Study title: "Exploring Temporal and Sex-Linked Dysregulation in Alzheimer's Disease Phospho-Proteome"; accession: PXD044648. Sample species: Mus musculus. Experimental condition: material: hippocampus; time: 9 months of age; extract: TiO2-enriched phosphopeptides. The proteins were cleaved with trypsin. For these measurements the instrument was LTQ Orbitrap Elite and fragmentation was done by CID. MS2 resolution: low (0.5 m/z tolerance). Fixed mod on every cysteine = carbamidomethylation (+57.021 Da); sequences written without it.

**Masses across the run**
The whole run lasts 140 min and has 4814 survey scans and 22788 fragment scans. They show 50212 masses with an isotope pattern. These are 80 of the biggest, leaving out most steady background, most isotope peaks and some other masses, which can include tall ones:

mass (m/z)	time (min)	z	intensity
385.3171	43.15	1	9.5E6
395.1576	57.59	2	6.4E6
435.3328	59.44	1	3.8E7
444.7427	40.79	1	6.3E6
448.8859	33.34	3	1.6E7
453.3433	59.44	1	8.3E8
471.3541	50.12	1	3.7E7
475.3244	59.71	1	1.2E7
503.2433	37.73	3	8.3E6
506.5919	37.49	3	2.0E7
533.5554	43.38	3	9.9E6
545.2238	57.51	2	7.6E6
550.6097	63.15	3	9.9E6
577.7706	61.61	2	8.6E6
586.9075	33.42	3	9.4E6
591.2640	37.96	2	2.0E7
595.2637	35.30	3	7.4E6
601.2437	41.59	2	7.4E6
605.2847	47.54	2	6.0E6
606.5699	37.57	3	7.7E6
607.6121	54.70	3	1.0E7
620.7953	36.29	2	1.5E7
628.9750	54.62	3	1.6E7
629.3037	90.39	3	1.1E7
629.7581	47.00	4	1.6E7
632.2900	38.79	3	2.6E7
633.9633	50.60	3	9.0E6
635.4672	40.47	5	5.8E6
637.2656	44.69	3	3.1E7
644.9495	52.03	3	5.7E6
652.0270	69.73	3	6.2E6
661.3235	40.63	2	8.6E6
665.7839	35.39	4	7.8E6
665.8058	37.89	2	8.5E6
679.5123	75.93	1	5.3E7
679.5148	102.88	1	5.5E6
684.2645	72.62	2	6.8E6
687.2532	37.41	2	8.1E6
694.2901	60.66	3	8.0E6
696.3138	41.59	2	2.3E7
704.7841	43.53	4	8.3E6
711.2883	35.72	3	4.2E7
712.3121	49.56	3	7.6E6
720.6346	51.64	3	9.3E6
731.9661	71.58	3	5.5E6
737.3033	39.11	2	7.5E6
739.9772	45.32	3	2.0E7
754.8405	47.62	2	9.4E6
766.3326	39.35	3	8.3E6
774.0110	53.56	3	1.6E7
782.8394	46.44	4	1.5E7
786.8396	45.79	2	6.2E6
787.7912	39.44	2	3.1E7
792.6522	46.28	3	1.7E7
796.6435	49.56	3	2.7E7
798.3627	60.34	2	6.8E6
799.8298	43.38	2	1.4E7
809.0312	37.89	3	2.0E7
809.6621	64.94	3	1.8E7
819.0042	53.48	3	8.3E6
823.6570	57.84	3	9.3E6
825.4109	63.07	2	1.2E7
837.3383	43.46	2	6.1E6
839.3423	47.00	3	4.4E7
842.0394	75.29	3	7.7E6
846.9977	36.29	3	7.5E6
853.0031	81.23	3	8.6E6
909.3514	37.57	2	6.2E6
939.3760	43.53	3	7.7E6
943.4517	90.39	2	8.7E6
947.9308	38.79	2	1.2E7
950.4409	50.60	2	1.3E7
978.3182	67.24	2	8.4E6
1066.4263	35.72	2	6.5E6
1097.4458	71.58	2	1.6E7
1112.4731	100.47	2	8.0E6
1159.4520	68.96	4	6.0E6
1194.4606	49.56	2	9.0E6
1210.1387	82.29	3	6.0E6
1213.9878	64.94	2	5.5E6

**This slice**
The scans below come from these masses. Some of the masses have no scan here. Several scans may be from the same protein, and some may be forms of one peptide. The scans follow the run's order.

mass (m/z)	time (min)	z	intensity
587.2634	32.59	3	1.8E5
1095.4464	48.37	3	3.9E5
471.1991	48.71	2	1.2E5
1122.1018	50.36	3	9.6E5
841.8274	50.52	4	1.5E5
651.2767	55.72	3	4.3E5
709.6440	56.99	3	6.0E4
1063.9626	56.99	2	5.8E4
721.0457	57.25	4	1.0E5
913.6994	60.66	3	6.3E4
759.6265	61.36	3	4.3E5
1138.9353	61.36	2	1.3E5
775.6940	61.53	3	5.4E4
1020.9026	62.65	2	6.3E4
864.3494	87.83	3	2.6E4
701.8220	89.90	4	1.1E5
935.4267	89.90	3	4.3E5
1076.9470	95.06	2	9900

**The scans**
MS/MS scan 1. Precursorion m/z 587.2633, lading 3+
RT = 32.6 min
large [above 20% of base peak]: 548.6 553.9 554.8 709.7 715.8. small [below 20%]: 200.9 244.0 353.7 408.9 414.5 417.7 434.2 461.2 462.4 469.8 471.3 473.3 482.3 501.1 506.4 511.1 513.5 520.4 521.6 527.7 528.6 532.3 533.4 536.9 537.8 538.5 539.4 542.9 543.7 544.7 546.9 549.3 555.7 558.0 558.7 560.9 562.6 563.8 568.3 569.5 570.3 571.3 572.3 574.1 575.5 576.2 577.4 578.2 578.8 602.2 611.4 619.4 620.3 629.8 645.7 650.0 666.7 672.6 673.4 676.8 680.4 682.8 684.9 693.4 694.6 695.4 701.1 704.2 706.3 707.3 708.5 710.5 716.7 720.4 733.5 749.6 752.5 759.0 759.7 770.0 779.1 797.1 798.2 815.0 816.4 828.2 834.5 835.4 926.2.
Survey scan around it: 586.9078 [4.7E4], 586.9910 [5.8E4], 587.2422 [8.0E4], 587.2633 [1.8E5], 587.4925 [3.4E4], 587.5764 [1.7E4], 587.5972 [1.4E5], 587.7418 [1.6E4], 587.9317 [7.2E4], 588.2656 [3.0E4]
Annotated peaks:
- 532.3: y5
- 619.4: y6
- 706.3: y7
- 482.3: y9^2
- 546.9: y10^2
- 759.0: y13^2
- 549.3: y14^3
- 527.7: b8^2
- 571.3: b9^2
- 709.7: y13-98^2
- 562.6: b9-18^2 or b9-17^2
- 554.8: precursor-98^3
- 620.3: y6 iso1
- 707.3: y7 iso1
Best candidate: NEKS(+79.97)EEEQSSASVKK
Match probability: 0.99

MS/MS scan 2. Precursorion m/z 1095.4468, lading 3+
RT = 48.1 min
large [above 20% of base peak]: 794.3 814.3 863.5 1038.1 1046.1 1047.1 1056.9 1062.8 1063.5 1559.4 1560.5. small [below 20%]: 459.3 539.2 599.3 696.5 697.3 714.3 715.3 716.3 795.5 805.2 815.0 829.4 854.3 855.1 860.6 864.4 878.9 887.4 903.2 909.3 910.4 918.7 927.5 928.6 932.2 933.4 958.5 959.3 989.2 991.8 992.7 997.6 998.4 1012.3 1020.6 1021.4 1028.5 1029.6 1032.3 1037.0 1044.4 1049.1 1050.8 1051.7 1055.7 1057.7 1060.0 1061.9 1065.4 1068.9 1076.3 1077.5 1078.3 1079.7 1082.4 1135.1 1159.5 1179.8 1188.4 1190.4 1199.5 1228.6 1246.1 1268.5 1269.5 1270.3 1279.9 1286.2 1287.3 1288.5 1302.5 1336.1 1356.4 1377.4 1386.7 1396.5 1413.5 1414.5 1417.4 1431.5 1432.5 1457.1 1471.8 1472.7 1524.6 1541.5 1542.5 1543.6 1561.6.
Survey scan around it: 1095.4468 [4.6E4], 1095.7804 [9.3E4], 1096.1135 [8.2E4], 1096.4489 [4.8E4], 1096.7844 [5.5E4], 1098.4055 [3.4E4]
Annotated peaks:
- 539.2: y4
- 794.3: y7
- 909.3: y8
- 1038.1: y9
- 1541.5: y14
- 815.0: y15^2
- 863.5: y16^2
- 927.5: y17^2
- 991.8: y18^2
- 1049.1: y19^2
- 1135.1: y21^2
- 1199.5: y22^2
- 887.4: b9
- 1302.5: b13
- 1431.5: b14
- 1559.4: b15
- 599.3: y6-98
- 1413.5: b14-18
- 1188.4: b12 or b23^2
- 1062.8: precursor-98^3
- 795.5: y7 iso1
- 1432.5: b14 iso1
- 1542.5: y14 iso1
- 1560.5: b15 iso1
Best candidate: ELVGDTGSQEGDNEQPSGSETEEDPSAS(+79.97)PQK
Match probability: 0.60
Other contenders: ELVGDTGSQEGDNEQPSGSETEEDPS(+79.97)ASPQK (0.15); ELVGDTGSQEGDNEQPS(+79.97)GSETEEDPSASPQK (0.10); ELVGDTGSQEGDNEQPSGSET(+79.97)EEDPSASPQK (0.05)
The site of the modification is ambiguous.

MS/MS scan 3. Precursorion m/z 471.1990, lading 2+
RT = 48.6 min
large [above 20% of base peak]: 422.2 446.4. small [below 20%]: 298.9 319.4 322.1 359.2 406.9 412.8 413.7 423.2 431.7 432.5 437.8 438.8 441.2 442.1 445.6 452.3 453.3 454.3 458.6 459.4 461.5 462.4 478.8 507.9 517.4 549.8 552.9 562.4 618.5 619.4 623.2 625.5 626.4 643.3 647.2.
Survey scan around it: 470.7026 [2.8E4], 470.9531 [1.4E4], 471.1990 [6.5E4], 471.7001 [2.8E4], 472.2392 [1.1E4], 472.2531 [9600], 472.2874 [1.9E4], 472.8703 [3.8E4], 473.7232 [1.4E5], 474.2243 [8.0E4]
Annotated peaks: none
Best candidate: unassigned

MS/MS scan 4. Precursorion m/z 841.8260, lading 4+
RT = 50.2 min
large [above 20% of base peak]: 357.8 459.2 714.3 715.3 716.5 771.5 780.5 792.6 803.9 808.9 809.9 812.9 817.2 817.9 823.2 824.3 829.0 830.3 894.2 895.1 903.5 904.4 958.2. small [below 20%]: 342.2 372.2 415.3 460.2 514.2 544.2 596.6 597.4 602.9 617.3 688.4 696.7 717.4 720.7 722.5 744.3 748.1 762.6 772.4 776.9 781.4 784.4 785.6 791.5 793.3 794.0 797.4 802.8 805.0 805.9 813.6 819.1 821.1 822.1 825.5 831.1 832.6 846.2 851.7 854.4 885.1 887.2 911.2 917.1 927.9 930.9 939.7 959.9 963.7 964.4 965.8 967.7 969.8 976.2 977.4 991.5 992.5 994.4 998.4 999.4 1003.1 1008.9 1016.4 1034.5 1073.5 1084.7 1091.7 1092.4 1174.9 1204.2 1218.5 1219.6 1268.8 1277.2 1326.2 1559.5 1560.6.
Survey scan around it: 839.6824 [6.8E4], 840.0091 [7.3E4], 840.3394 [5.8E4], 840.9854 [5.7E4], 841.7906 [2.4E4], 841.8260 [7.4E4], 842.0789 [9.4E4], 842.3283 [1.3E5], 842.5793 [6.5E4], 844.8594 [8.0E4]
Annotated peaks:
- 372.2: y3
- 459.2: y4
- 617.3: y6
- 714.3: y7
- 357.8: y7^2
- 415.3: y8^2
- 958.2: y9
- 544.2: y10^2
- 903.5: y16^2
- 967.7: y17^2
- 1174.9: y21^2
- 342.2: b3
- 514.2: b5
- 887.2: b9
- 1016.4: b10
- 1073.5: b11
- 716.5: b14^2
- 1559.5: b15
- 780.5: b15^2
- 1204.2: b22^2
- 722.5: y14-98^2
- 998.4: b10-18
- 1277.2: b24-98^2
- 771.5: b15-18^2 or y14^2
- 829.0: b16^2 or y8
- 854.4: y16-98^2 or y15^2
- 460.2: y4 iso1
- 715.3: y7 iso1
Best candidate: ELVGDTGSQEGDNEQPS(+79.97)GS(+79.97)ETEEDPSASPQK
Match probability: 0.80
Other contenders: ELVGDTGSQEGDNEQPS(+79.97)GSET(+79.97)EEDPSASPQK (0.10); ELVGDTGSQEGDNEQPSGS(+79.97)ET(+79.97)EEDPSASPQK (0.05)
The site of the modification is ambiguous.

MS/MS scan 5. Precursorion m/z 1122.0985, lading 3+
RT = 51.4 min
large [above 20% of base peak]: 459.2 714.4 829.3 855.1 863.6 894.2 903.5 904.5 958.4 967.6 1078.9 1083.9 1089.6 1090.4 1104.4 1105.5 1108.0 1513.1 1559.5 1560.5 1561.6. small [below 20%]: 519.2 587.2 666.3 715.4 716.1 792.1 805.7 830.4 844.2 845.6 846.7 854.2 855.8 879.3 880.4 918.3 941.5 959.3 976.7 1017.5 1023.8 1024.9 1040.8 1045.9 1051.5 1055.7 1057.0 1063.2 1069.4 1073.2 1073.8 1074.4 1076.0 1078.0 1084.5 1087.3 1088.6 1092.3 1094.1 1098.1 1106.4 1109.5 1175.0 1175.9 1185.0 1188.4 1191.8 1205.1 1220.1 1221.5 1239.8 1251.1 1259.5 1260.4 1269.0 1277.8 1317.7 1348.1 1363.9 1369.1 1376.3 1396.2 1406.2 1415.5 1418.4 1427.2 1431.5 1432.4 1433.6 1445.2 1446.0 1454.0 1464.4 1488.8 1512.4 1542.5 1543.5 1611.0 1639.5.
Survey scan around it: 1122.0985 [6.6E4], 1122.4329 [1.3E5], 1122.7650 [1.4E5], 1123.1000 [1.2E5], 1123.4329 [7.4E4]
Annotated peaks:
- 459.2: y4
- 714.4: y7
- 958.4: y9
- 1087.3: y10
- 855.1: y15^2
- 903.5: y16^2
- 967.6: y17^2
- 1175.0: y21^2
- 1239.8: y22^2
- 1512.4: y28^2
- 1431.5: b14
- 1559.5: b15
- 1069.4: y10-18
- 805.7: y15-98^2
- 918.3: y17-98^2
- 863.6: b17-98^2
- 1369.1: b26-98^2
- 1560.5: b30-98^2
- 829.3: y8 or b16^2
- 1089.6: precursor-98^3
- 715.4: y7 iso1
- 959.3: y9 iso1
- 1432.4: b14 iso1
Best candidate: ELVGDTGSQEGDNEQPS(+79.97)GS(+79.97)ETEEDPSASPQK
Match probability: 0.80
Other contenders: ELVGDTGSQEGDNEQPS(+79.97)GSET(+79.97)EEDPSASPQK (0.10); ELVGDTGSQEGDNEQPSGS(+79.97)ET(+79.97)EEDPSASPQK (0.05)
The site of the modification is ambiguous.

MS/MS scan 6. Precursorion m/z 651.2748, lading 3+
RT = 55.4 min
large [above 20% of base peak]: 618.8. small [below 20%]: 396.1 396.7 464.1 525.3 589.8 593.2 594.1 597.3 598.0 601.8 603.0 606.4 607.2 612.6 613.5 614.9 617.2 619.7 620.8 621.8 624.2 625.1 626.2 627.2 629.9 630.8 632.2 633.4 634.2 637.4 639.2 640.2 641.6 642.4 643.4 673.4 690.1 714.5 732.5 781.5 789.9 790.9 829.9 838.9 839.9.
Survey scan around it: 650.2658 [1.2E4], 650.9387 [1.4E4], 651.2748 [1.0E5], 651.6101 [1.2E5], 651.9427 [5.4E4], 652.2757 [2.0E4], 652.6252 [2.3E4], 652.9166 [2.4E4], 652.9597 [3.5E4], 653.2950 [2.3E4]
Annotated peaks:
- 589.8: y9^2
- 673.4: y10^2
- 781.5: y12^2
- 838.9: y13^2
- 607.2: b5
- 624.2: y10-98^2
- 789.9: y13-98^2
- 618.8: precursor-98^3
Best candidate: M(+15.99)KDTDS(+79.97)EEEIREAFR
Match probability: 0.95

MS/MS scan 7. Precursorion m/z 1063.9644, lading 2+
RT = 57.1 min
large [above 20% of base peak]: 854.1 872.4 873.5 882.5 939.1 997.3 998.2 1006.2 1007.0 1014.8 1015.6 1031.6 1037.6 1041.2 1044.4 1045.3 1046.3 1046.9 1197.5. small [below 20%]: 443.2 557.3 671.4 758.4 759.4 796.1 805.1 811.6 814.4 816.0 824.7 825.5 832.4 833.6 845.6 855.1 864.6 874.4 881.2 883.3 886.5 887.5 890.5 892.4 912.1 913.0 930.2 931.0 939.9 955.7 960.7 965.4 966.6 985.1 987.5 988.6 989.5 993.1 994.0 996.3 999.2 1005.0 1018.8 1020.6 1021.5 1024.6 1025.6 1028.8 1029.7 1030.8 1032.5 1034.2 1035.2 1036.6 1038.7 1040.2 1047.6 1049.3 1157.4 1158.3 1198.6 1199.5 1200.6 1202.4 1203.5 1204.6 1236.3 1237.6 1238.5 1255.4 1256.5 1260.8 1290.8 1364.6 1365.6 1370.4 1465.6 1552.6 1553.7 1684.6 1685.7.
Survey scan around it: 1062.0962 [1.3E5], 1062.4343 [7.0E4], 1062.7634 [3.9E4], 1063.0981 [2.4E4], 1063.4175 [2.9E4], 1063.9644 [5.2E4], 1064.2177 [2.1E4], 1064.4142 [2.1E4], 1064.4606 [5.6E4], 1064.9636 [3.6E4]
Annotated peaks:
- 443.2: y4
- 671.4: y6
- 758.4: y7
- 872.4: y8
- 987.5: y9
- 1197.5: y11
- 1364.6: y12
- 1465.6: y13
- 854.1: y16^2
- 882.5: y17^2
- 939.1: y18^2
- 1020.6: y19^2
- 1255.4: b12
- 1684.6: b16
- 833.6: y17-98^2
- 873.5: y17-18^2
- 832.4: b9-98
- 1157.4: b12-98
- 1237.6: b12-18
- 557.3: y5 or b6-18
- 805.1: y16-98^2 or y15^2
- 930.2: b9 or y18-18^2
- 1014.8: precursor-98^2
- 759.4: y7 iso1
- 988.6: y9 iso1
- 1158.3: b12-98 iso1
- 1198.6: y11 iso1
- 1238.5: b12-18 iso1
- 1365.6: y12 iso1
- 1685.7: b16 iso1
Best candidate: SYLGPGSTS(+79.97)PLDNSNNPNGR
Match probability: 0.85
Other contenders: SYLGPGST(+79.97)SPLDNSNNPNGR (0.05); SYLGPGS(+79.97)TSPLDNSNNPNGR (0.05)
The site of the modification is ambiguous.

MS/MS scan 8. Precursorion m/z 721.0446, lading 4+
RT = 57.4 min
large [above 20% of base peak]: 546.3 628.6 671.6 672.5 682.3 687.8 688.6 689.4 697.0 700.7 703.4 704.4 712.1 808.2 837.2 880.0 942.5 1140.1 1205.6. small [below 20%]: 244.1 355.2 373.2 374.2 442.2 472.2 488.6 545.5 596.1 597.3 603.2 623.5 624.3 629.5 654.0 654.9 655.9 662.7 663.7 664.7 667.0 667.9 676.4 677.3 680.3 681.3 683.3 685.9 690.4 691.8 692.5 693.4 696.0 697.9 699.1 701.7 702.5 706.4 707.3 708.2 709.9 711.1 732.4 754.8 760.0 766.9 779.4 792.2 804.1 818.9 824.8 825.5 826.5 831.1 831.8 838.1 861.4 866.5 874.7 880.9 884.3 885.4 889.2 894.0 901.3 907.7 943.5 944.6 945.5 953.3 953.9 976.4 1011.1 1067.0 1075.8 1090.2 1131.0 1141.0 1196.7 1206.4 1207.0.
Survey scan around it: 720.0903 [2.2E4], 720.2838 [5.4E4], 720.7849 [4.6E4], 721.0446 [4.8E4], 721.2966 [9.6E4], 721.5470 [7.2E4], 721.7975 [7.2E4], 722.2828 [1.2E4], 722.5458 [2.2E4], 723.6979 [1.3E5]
Annotated peaks:
- 244.1: y2
- 373.2: y3
- 472.2: y4
- 603.2: y5
- 861.4: y7
- 976.4: y8
- 687.8: y17^3
- 702.5: b12^2
- 766.9: b13^2
- 889.2: b15^2
- 953.3: b16^2
- 1011.1: b17^2
- 1075.8: b18^2
- 1140.1: b19^2
- 1205.6: b20^2
- 355.2: y3-18
- 442.2: b4-98
- 545.5: b10-98^2
- 1196.7: b20-18^2
Best candidate: ETQT(+79.97)PLATHQSEEDEEDEEMVEPK
Match probability: 0.70
Other contenders: ET(+79.97)QTPLATHQSEEDEEDEEMVEPK (0.15); ETQTPLATHQS(+79.97)EEDEEDEEMVEPK (0.05)
The site of the modification is ambiguous.

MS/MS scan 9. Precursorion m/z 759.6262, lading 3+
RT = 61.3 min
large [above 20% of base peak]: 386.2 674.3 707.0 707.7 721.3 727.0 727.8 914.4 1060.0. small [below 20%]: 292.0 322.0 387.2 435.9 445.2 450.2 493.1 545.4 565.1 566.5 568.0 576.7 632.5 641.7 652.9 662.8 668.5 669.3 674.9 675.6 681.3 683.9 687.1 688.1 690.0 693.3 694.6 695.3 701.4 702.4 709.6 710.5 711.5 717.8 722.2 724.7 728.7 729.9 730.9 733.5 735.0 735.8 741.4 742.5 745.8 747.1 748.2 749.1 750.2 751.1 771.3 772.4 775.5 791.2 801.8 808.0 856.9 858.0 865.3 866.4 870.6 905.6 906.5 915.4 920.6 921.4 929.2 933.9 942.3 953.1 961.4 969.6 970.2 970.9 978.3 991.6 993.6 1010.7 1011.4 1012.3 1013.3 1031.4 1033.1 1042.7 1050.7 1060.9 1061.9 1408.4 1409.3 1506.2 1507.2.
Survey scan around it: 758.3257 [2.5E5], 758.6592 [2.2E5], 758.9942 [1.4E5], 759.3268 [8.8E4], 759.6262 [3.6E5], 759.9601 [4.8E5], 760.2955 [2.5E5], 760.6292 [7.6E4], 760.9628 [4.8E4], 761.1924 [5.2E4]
Annotated peaks:
- 674.3: y5
- 771.3: y6
- 386.2: y6^2
- 717.8: y11^2
- 775.5: y12^2
- 856.9: y13^2
- 914.4: y14^2
- 978.3: y15^2
- 1060.0: y16^2
- 707.0: y16^3
- 322.0: b3
- 808.0: y13-98^2
- 865.3: y14-98^2
- 969.6: y15-18^2
- 1408.4: b12-98
- 727.0: precursor-98^3
- 772.4: y6 iso1
- 1409.3: b12-98 iso1
Best candidate: SAYQDYDS(+79.97)DS(+79.97)DVPEELKR
Match probability: 0.99

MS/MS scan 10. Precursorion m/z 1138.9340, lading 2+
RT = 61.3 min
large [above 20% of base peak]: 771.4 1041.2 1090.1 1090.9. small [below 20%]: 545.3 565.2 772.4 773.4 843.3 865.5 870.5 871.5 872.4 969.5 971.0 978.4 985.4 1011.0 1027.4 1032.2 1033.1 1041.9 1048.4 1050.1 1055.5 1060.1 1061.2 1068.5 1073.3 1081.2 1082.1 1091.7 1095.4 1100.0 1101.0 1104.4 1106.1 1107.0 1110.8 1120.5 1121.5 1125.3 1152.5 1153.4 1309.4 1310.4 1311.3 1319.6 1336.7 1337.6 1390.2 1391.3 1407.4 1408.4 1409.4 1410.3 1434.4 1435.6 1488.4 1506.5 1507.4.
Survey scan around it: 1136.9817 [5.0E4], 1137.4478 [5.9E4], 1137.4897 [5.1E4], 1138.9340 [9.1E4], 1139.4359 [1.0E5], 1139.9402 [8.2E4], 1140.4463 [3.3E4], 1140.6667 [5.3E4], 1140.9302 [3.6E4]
Annotated peaks:
- 771.4: y6
- 870.5: y7
- 1434.4: y11
- 1060.1: y16^2
- 843.3: b7
- 1011.0: y16-98^2
- 1027.4: b9-98
- 1309.4: b11-98
- 1408.4: b12-98
- 1090.1: precursor-98^2
- 772.4: y6 iso1
- 871.5: y7 iso1
- 1409.4: b12-98 iso1
- 1435.6: y11 iso1
Best candidate: SAYQDYDS(+79.97)DS(+79.97)DVPEELKR
Match probability: 0.95

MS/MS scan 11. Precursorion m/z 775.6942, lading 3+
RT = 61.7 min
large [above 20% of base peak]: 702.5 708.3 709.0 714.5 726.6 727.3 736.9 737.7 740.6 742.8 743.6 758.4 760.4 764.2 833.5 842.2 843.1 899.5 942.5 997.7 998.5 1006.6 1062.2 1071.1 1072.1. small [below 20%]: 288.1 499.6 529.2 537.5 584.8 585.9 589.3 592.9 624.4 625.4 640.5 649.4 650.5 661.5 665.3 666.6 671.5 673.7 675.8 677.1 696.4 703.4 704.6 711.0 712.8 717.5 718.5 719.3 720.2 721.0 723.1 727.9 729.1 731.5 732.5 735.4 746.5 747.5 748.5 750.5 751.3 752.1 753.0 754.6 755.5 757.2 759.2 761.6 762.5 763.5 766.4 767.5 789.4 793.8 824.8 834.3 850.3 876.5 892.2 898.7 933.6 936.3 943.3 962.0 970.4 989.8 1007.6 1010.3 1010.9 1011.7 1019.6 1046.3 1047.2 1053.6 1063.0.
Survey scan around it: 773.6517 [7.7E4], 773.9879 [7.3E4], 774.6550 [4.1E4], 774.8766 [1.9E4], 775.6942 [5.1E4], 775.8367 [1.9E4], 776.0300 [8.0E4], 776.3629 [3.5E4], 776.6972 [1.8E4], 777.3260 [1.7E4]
Annotated peaks:
- 288.1: y2
- 998.5: y8
- 584.8: y10^2
- 649.4: y11^2
- 942.5: y16^2
- 1006.6: y17^2
- 1071.1: y18^2
- 529.2: b5
- 899.5: b8
- 843.1: b15^2
- 962.0: b17^2
- 1019.6: b18^2
- 742.8: precursor-98^3
Best candidate: AIEQSIEQEEGLNRSS(+79.97)ADLR
Match probability: 0.50
Other contenders: AIEQSIEQEEGLNRS(+79.97)SADLR (0.45)
The site of the modification is ambiguous.

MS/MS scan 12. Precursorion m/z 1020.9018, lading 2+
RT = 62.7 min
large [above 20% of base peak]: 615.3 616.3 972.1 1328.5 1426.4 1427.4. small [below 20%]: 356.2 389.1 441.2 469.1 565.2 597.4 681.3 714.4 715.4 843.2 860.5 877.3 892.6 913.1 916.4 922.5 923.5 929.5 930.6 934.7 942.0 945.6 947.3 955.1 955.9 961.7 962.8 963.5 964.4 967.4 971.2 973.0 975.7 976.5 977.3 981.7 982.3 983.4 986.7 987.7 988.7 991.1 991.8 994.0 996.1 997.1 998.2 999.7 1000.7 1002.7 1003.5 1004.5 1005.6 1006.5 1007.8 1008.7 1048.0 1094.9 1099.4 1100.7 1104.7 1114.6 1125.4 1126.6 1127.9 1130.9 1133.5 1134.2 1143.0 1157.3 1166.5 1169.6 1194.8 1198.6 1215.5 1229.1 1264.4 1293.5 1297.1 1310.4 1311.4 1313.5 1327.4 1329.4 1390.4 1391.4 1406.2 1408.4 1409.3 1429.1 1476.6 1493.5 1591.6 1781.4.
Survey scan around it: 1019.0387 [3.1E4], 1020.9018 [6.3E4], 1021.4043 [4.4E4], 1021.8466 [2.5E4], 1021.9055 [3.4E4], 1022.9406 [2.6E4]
Annotated peaks:
- 615.3: y5
- 714.4: y6
- 916.4: y8
- 1313.5: y11
- 1591.6: y13
- 860.5: y14^2
- 942.0: y15^2
- 565.2: b5
- 843.2: b7
- 1125.4: b9
- 1327.4: b11
- 1426.4: b12
- 597.4: y5-18
- 1215.5: y11-98
- 1493.5: y13-98
- 1310.4: b11-17
- 1328.5: b12-98
- 1408.4: b12-18
- 982.3: a8
- 972.1: precursor-98^2
- 616.3: y5 iso1
- 715.4: y6 iso1
- 1311.4: b11-17 iso1
- 1329.4: b12-98 iso1
- 1427.4: b12 iso1
Best candidate: SAYQDYDS(+79.97)DSDVPEELK
Match probability: 0.65
Other contenders: SAYQDYDSDS(+79.97)DVPEELK (0.30)
The site of the modification is ambiguous.

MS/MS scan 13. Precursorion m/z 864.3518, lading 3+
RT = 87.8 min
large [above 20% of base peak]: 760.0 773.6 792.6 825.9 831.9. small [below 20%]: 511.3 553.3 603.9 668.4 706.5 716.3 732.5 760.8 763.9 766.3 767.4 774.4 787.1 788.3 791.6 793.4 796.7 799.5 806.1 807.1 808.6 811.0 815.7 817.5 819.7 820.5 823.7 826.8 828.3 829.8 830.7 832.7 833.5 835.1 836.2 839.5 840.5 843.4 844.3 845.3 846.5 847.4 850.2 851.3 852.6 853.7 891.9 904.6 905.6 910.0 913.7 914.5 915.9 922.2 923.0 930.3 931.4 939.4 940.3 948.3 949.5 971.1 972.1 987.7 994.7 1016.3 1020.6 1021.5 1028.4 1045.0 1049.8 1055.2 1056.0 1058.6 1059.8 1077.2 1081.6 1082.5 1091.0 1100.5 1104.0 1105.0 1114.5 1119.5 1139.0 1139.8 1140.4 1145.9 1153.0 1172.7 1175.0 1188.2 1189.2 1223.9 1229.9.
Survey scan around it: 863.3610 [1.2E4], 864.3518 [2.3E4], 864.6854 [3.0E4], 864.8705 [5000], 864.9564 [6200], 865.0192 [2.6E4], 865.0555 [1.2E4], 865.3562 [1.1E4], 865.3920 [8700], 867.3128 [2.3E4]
Annotated peaks:
- 773.6: y12^2
- 971.1: y15^2
- 1104.0: y17^2
- 792.6: y19^3
- 825.9: y20^3
- 766.3: b7
- 553.3: b6-98
- 948.3: b9-98
- 760.0: y18^3 or y19-98^3
- 831.9: precursor-98^3
- 767.4: b7 iso1
- 949.5: b9-98 iso1
Best candidate: DTPAS(+79.97)VDS(+79.97)IPLEWDHDYDLSR
Match probability: 0.85
Other contenders: DT(+79.97)PASVDS(+79.97)IPLEWDHDYDLSR (0.10)
The site of the modification is ambiguous.

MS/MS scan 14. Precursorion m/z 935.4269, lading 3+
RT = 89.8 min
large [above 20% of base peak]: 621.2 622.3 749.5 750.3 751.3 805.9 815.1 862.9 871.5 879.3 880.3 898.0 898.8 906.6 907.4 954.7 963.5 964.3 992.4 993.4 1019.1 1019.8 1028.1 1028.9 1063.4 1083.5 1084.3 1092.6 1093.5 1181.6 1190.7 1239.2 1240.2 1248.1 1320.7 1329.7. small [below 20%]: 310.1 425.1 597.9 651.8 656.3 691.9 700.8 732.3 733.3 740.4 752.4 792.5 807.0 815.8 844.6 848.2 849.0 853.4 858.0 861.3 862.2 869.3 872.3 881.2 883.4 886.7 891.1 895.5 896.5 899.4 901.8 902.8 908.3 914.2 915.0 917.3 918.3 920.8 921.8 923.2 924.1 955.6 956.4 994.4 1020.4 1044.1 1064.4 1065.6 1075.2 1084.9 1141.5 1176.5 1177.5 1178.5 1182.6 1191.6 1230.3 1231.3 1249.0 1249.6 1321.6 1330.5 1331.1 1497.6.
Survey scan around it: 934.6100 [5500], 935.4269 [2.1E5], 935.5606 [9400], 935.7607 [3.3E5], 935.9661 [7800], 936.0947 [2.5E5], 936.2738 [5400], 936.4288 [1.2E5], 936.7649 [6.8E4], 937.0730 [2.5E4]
Annotated peaks:
- 310.1: y2
- 425.1: y3
- 621.2: y5
- 750.3: y6
- 879.3: y7
- 992.4: y8
- 1063.4: y9
- 1176.5: y10
- 1230.3: b10
- 700.8: b12^2
- 815.1: b14^2
- 871.5: b15^2
- 906.6: b16^2
- 963.5: b17^2
- 1028.1: b18^2
- 1092.6: b19^2
- 1190.7: b21^2
- 1248.1: b22^2
- 1329.7: b23^2
- 732.3: y6-18
- 861.3: y7-18
- 651.8: b12-98^2
- 805.9: b14-18^2
- 858.0: b16-98^2
- 898.0: b16-18^2
- 1019.1: b18-18^2
- 1083.5: b19-18^2
- 1141.5: b21-98^2
- 1181.6: b21-18^2
- 1239.2: b22-18^2
- 1320.7: b23-18^2
- 862.2: y7-17 or b15-18^2
- 902.8: precursor-98^3
- 622.3: y5 iso1
- 751.3: y6 iso1
- 880.3: y7 iso1
- 993.4: y8 iso1
- 1177.5: y10 iso1
Best candidate: EHS(+79.97)NEHVTESVADLLALEEPVDYK
Match probability: 0.90
Other contenders: EHSNEHVT(+79.97)ESVADLLALEEPVDYK (0.05)
The site of the modification is ambiguous.

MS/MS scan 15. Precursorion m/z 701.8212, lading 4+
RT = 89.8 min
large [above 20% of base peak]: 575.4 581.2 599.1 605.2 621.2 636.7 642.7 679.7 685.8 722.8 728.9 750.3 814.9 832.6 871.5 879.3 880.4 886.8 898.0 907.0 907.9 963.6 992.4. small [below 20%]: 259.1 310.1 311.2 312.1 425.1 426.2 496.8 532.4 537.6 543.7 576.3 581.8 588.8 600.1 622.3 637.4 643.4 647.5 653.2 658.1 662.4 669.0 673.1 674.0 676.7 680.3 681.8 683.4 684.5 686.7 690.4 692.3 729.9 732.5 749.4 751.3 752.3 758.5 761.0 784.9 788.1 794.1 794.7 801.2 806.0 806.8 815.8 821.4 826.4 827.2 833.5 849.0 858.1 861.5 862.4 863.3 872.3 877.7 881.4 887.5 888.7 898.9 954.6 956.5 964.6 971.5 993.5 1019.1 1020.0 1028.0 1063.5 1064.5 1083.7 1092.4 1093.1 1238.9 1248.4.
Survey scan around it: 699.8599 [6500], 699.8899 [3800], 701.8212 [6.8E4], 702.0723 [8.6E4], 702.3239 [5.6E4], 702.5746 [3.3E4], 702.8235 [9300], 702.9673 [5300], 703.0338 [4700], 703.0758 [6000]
Annotated peaks:
- 310.1: y2
- 425.1: y3
- 621.2: y5
- 750.3: y6
- 879.3: y7
- 992.4: y8
- 496.8: y8^2
- 758.5: b13^2
- 814.9: b14^2
- 543.7: b14^3
- 907.0: b16^2
- 605.2: b16^3
- 963.6: b17^2
- 642.7: b17^3
- 1028.0: b18^2
- 685.8: b18^3
- 728.9: b19^3
- 794.1: b21^3
- 832.6: b22^3
- 749.4: b13-18^2
- 806.0: b14-18^2
- 858.1: b16-98^2
- 898.0: b16-18^2
- 954.6: b17-18^2
- 532.4: b9^2 or y9^2
- 871.5: b15^2 or y15^2
- 1063.5: y9 or b9
- 426.2: y3 iso1
- 622.3: y5 iso1
- 751.3: y6 iso1
- 880.4: y7 iso1
- 993.5: y8 iso1
Best candidate: EHSNEHVTES(+79.97)VADLLALEEPVDYK
Match probability: 0.40
Other contenders: EHS(+79.97)NEHVTESVADLLALEEPVDYK (0.30); EHSNEHVT(+79.97)ESVADLLALEEPVDYK (0.25)
The site of the modification is ambiguous.

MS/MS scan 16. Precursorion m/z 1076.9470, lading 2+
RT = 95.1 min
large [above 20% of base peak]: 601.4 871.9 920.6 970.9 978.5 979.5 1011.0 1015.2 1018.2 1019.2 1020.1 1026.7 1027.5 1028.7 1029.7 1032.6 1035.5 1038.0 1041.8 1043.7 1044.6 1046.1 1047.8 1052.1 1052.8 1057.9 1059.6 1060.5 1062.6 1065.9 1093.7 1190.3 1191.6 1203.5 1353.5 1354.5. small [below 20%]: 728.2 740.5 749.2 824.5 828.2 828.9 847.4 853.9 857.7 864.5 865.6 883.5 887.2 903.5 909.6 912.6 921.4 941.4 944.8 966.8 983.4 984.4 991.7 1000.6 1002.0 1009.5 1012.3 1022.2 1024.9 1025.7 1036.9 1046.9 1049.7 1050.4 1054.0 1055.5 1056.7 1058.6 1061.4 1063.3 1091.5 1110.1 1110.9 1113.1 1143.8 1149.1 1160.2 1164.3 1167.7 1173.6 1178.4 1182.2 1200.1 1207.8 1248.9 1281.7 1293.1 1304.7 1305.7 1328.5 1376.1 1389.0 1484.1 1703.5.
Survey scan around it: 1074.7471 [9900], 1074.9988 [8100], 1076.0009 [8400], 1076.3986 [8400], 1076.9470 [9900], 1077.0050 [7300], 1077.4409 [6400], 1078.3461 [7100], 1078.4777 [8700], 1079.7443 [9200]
Annotated peaks: none
Best candidate: no peptide assigned

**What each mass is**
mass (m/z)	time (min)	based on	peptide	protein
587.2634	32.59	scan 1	NEKS(+79.97)EEEQSSASVKK	Hnrnpc
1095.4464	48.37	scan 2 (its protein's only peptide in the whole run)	ELVGDTGSQEGDNEQPSGSETEEDPSAS(+79.97)PQK (site uncertain)	Smim13 (rests on one peptide)
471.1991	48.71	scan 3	unknown	-
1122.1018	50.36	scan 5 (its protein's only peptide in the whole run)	ELVGDTGSQEGDNEQPS(+79.97)GS(+79.97)ETEEDPSASPQK (site uncertain)	Smim13 (rests on one peptide)
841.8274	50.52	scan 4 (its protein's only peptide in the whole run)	ELVGDTGSQEGDNEQPS(+79.97)GS(+79.97)ETEEDPSASPQK (site uncertain)	Smim13 (rests on one peptide)
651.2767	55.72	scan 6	M(+15.99)KDTDS(+79.97)EEEIREAFR	Calm1 (or a close relative)
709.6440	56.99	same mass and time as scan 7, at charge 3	SYLGPGSTS(+79.97)PLDNSNNPNGR (site uncertain)	Slc6a17
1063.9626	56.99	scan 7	SYLGPGSTS(+79.97)PLDNSNNPNGR (site uncertain)	Slc6a17
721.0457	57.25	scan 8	ETQT(+79.97)PLATHQSEEDEEDEEMVEPK (site uncertain)	Dync1i1
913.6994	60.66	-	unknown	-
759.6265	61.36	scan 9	SAYQDYDS(+79.97)DS(+79.97)DVPEELKR	Vps50
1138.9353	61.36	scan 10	SAYQDYDS(+79.97)DS(+79.97)DVPEELKR	Vps50
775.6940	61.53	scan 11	AIEQSIEQEEGLNRSS(+79.97)ADLR (site uncertain)	Stx1b
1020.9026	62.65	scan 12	SAYQDYDS(+79.97)DSDVPEELK (site uncertain)	Vps50
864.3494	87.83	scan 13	DTPAS(+79.97)VDS(+79.97)IPLEWDHDYDLSR (site uncertain)	Syne1
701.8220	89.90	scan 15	EHSNEHVTES(+79.97)VADLLALEEPVDYK (site uncertain)	Slc6a17
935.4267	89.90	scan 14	EHS(+79.97)NEHVTESVADLLALEEPVDYK (site uncertain)	Slc6a17
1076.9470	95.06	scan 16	unknown	-

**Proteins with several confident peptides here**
- Scans 7, 14 and 15: 2 peptides of Sodium-dependent neutral amino acid transporter SLC6A17 (Slc6a17, Q8BJI1). These scans cover residues 11-34 and 693-712 of its 727 residues.
- Scans 9, 10 and 12: 2 peptides of Syndetin (Vps50, Q8CI71). These scans cover residues 552-569 of its 964 residues.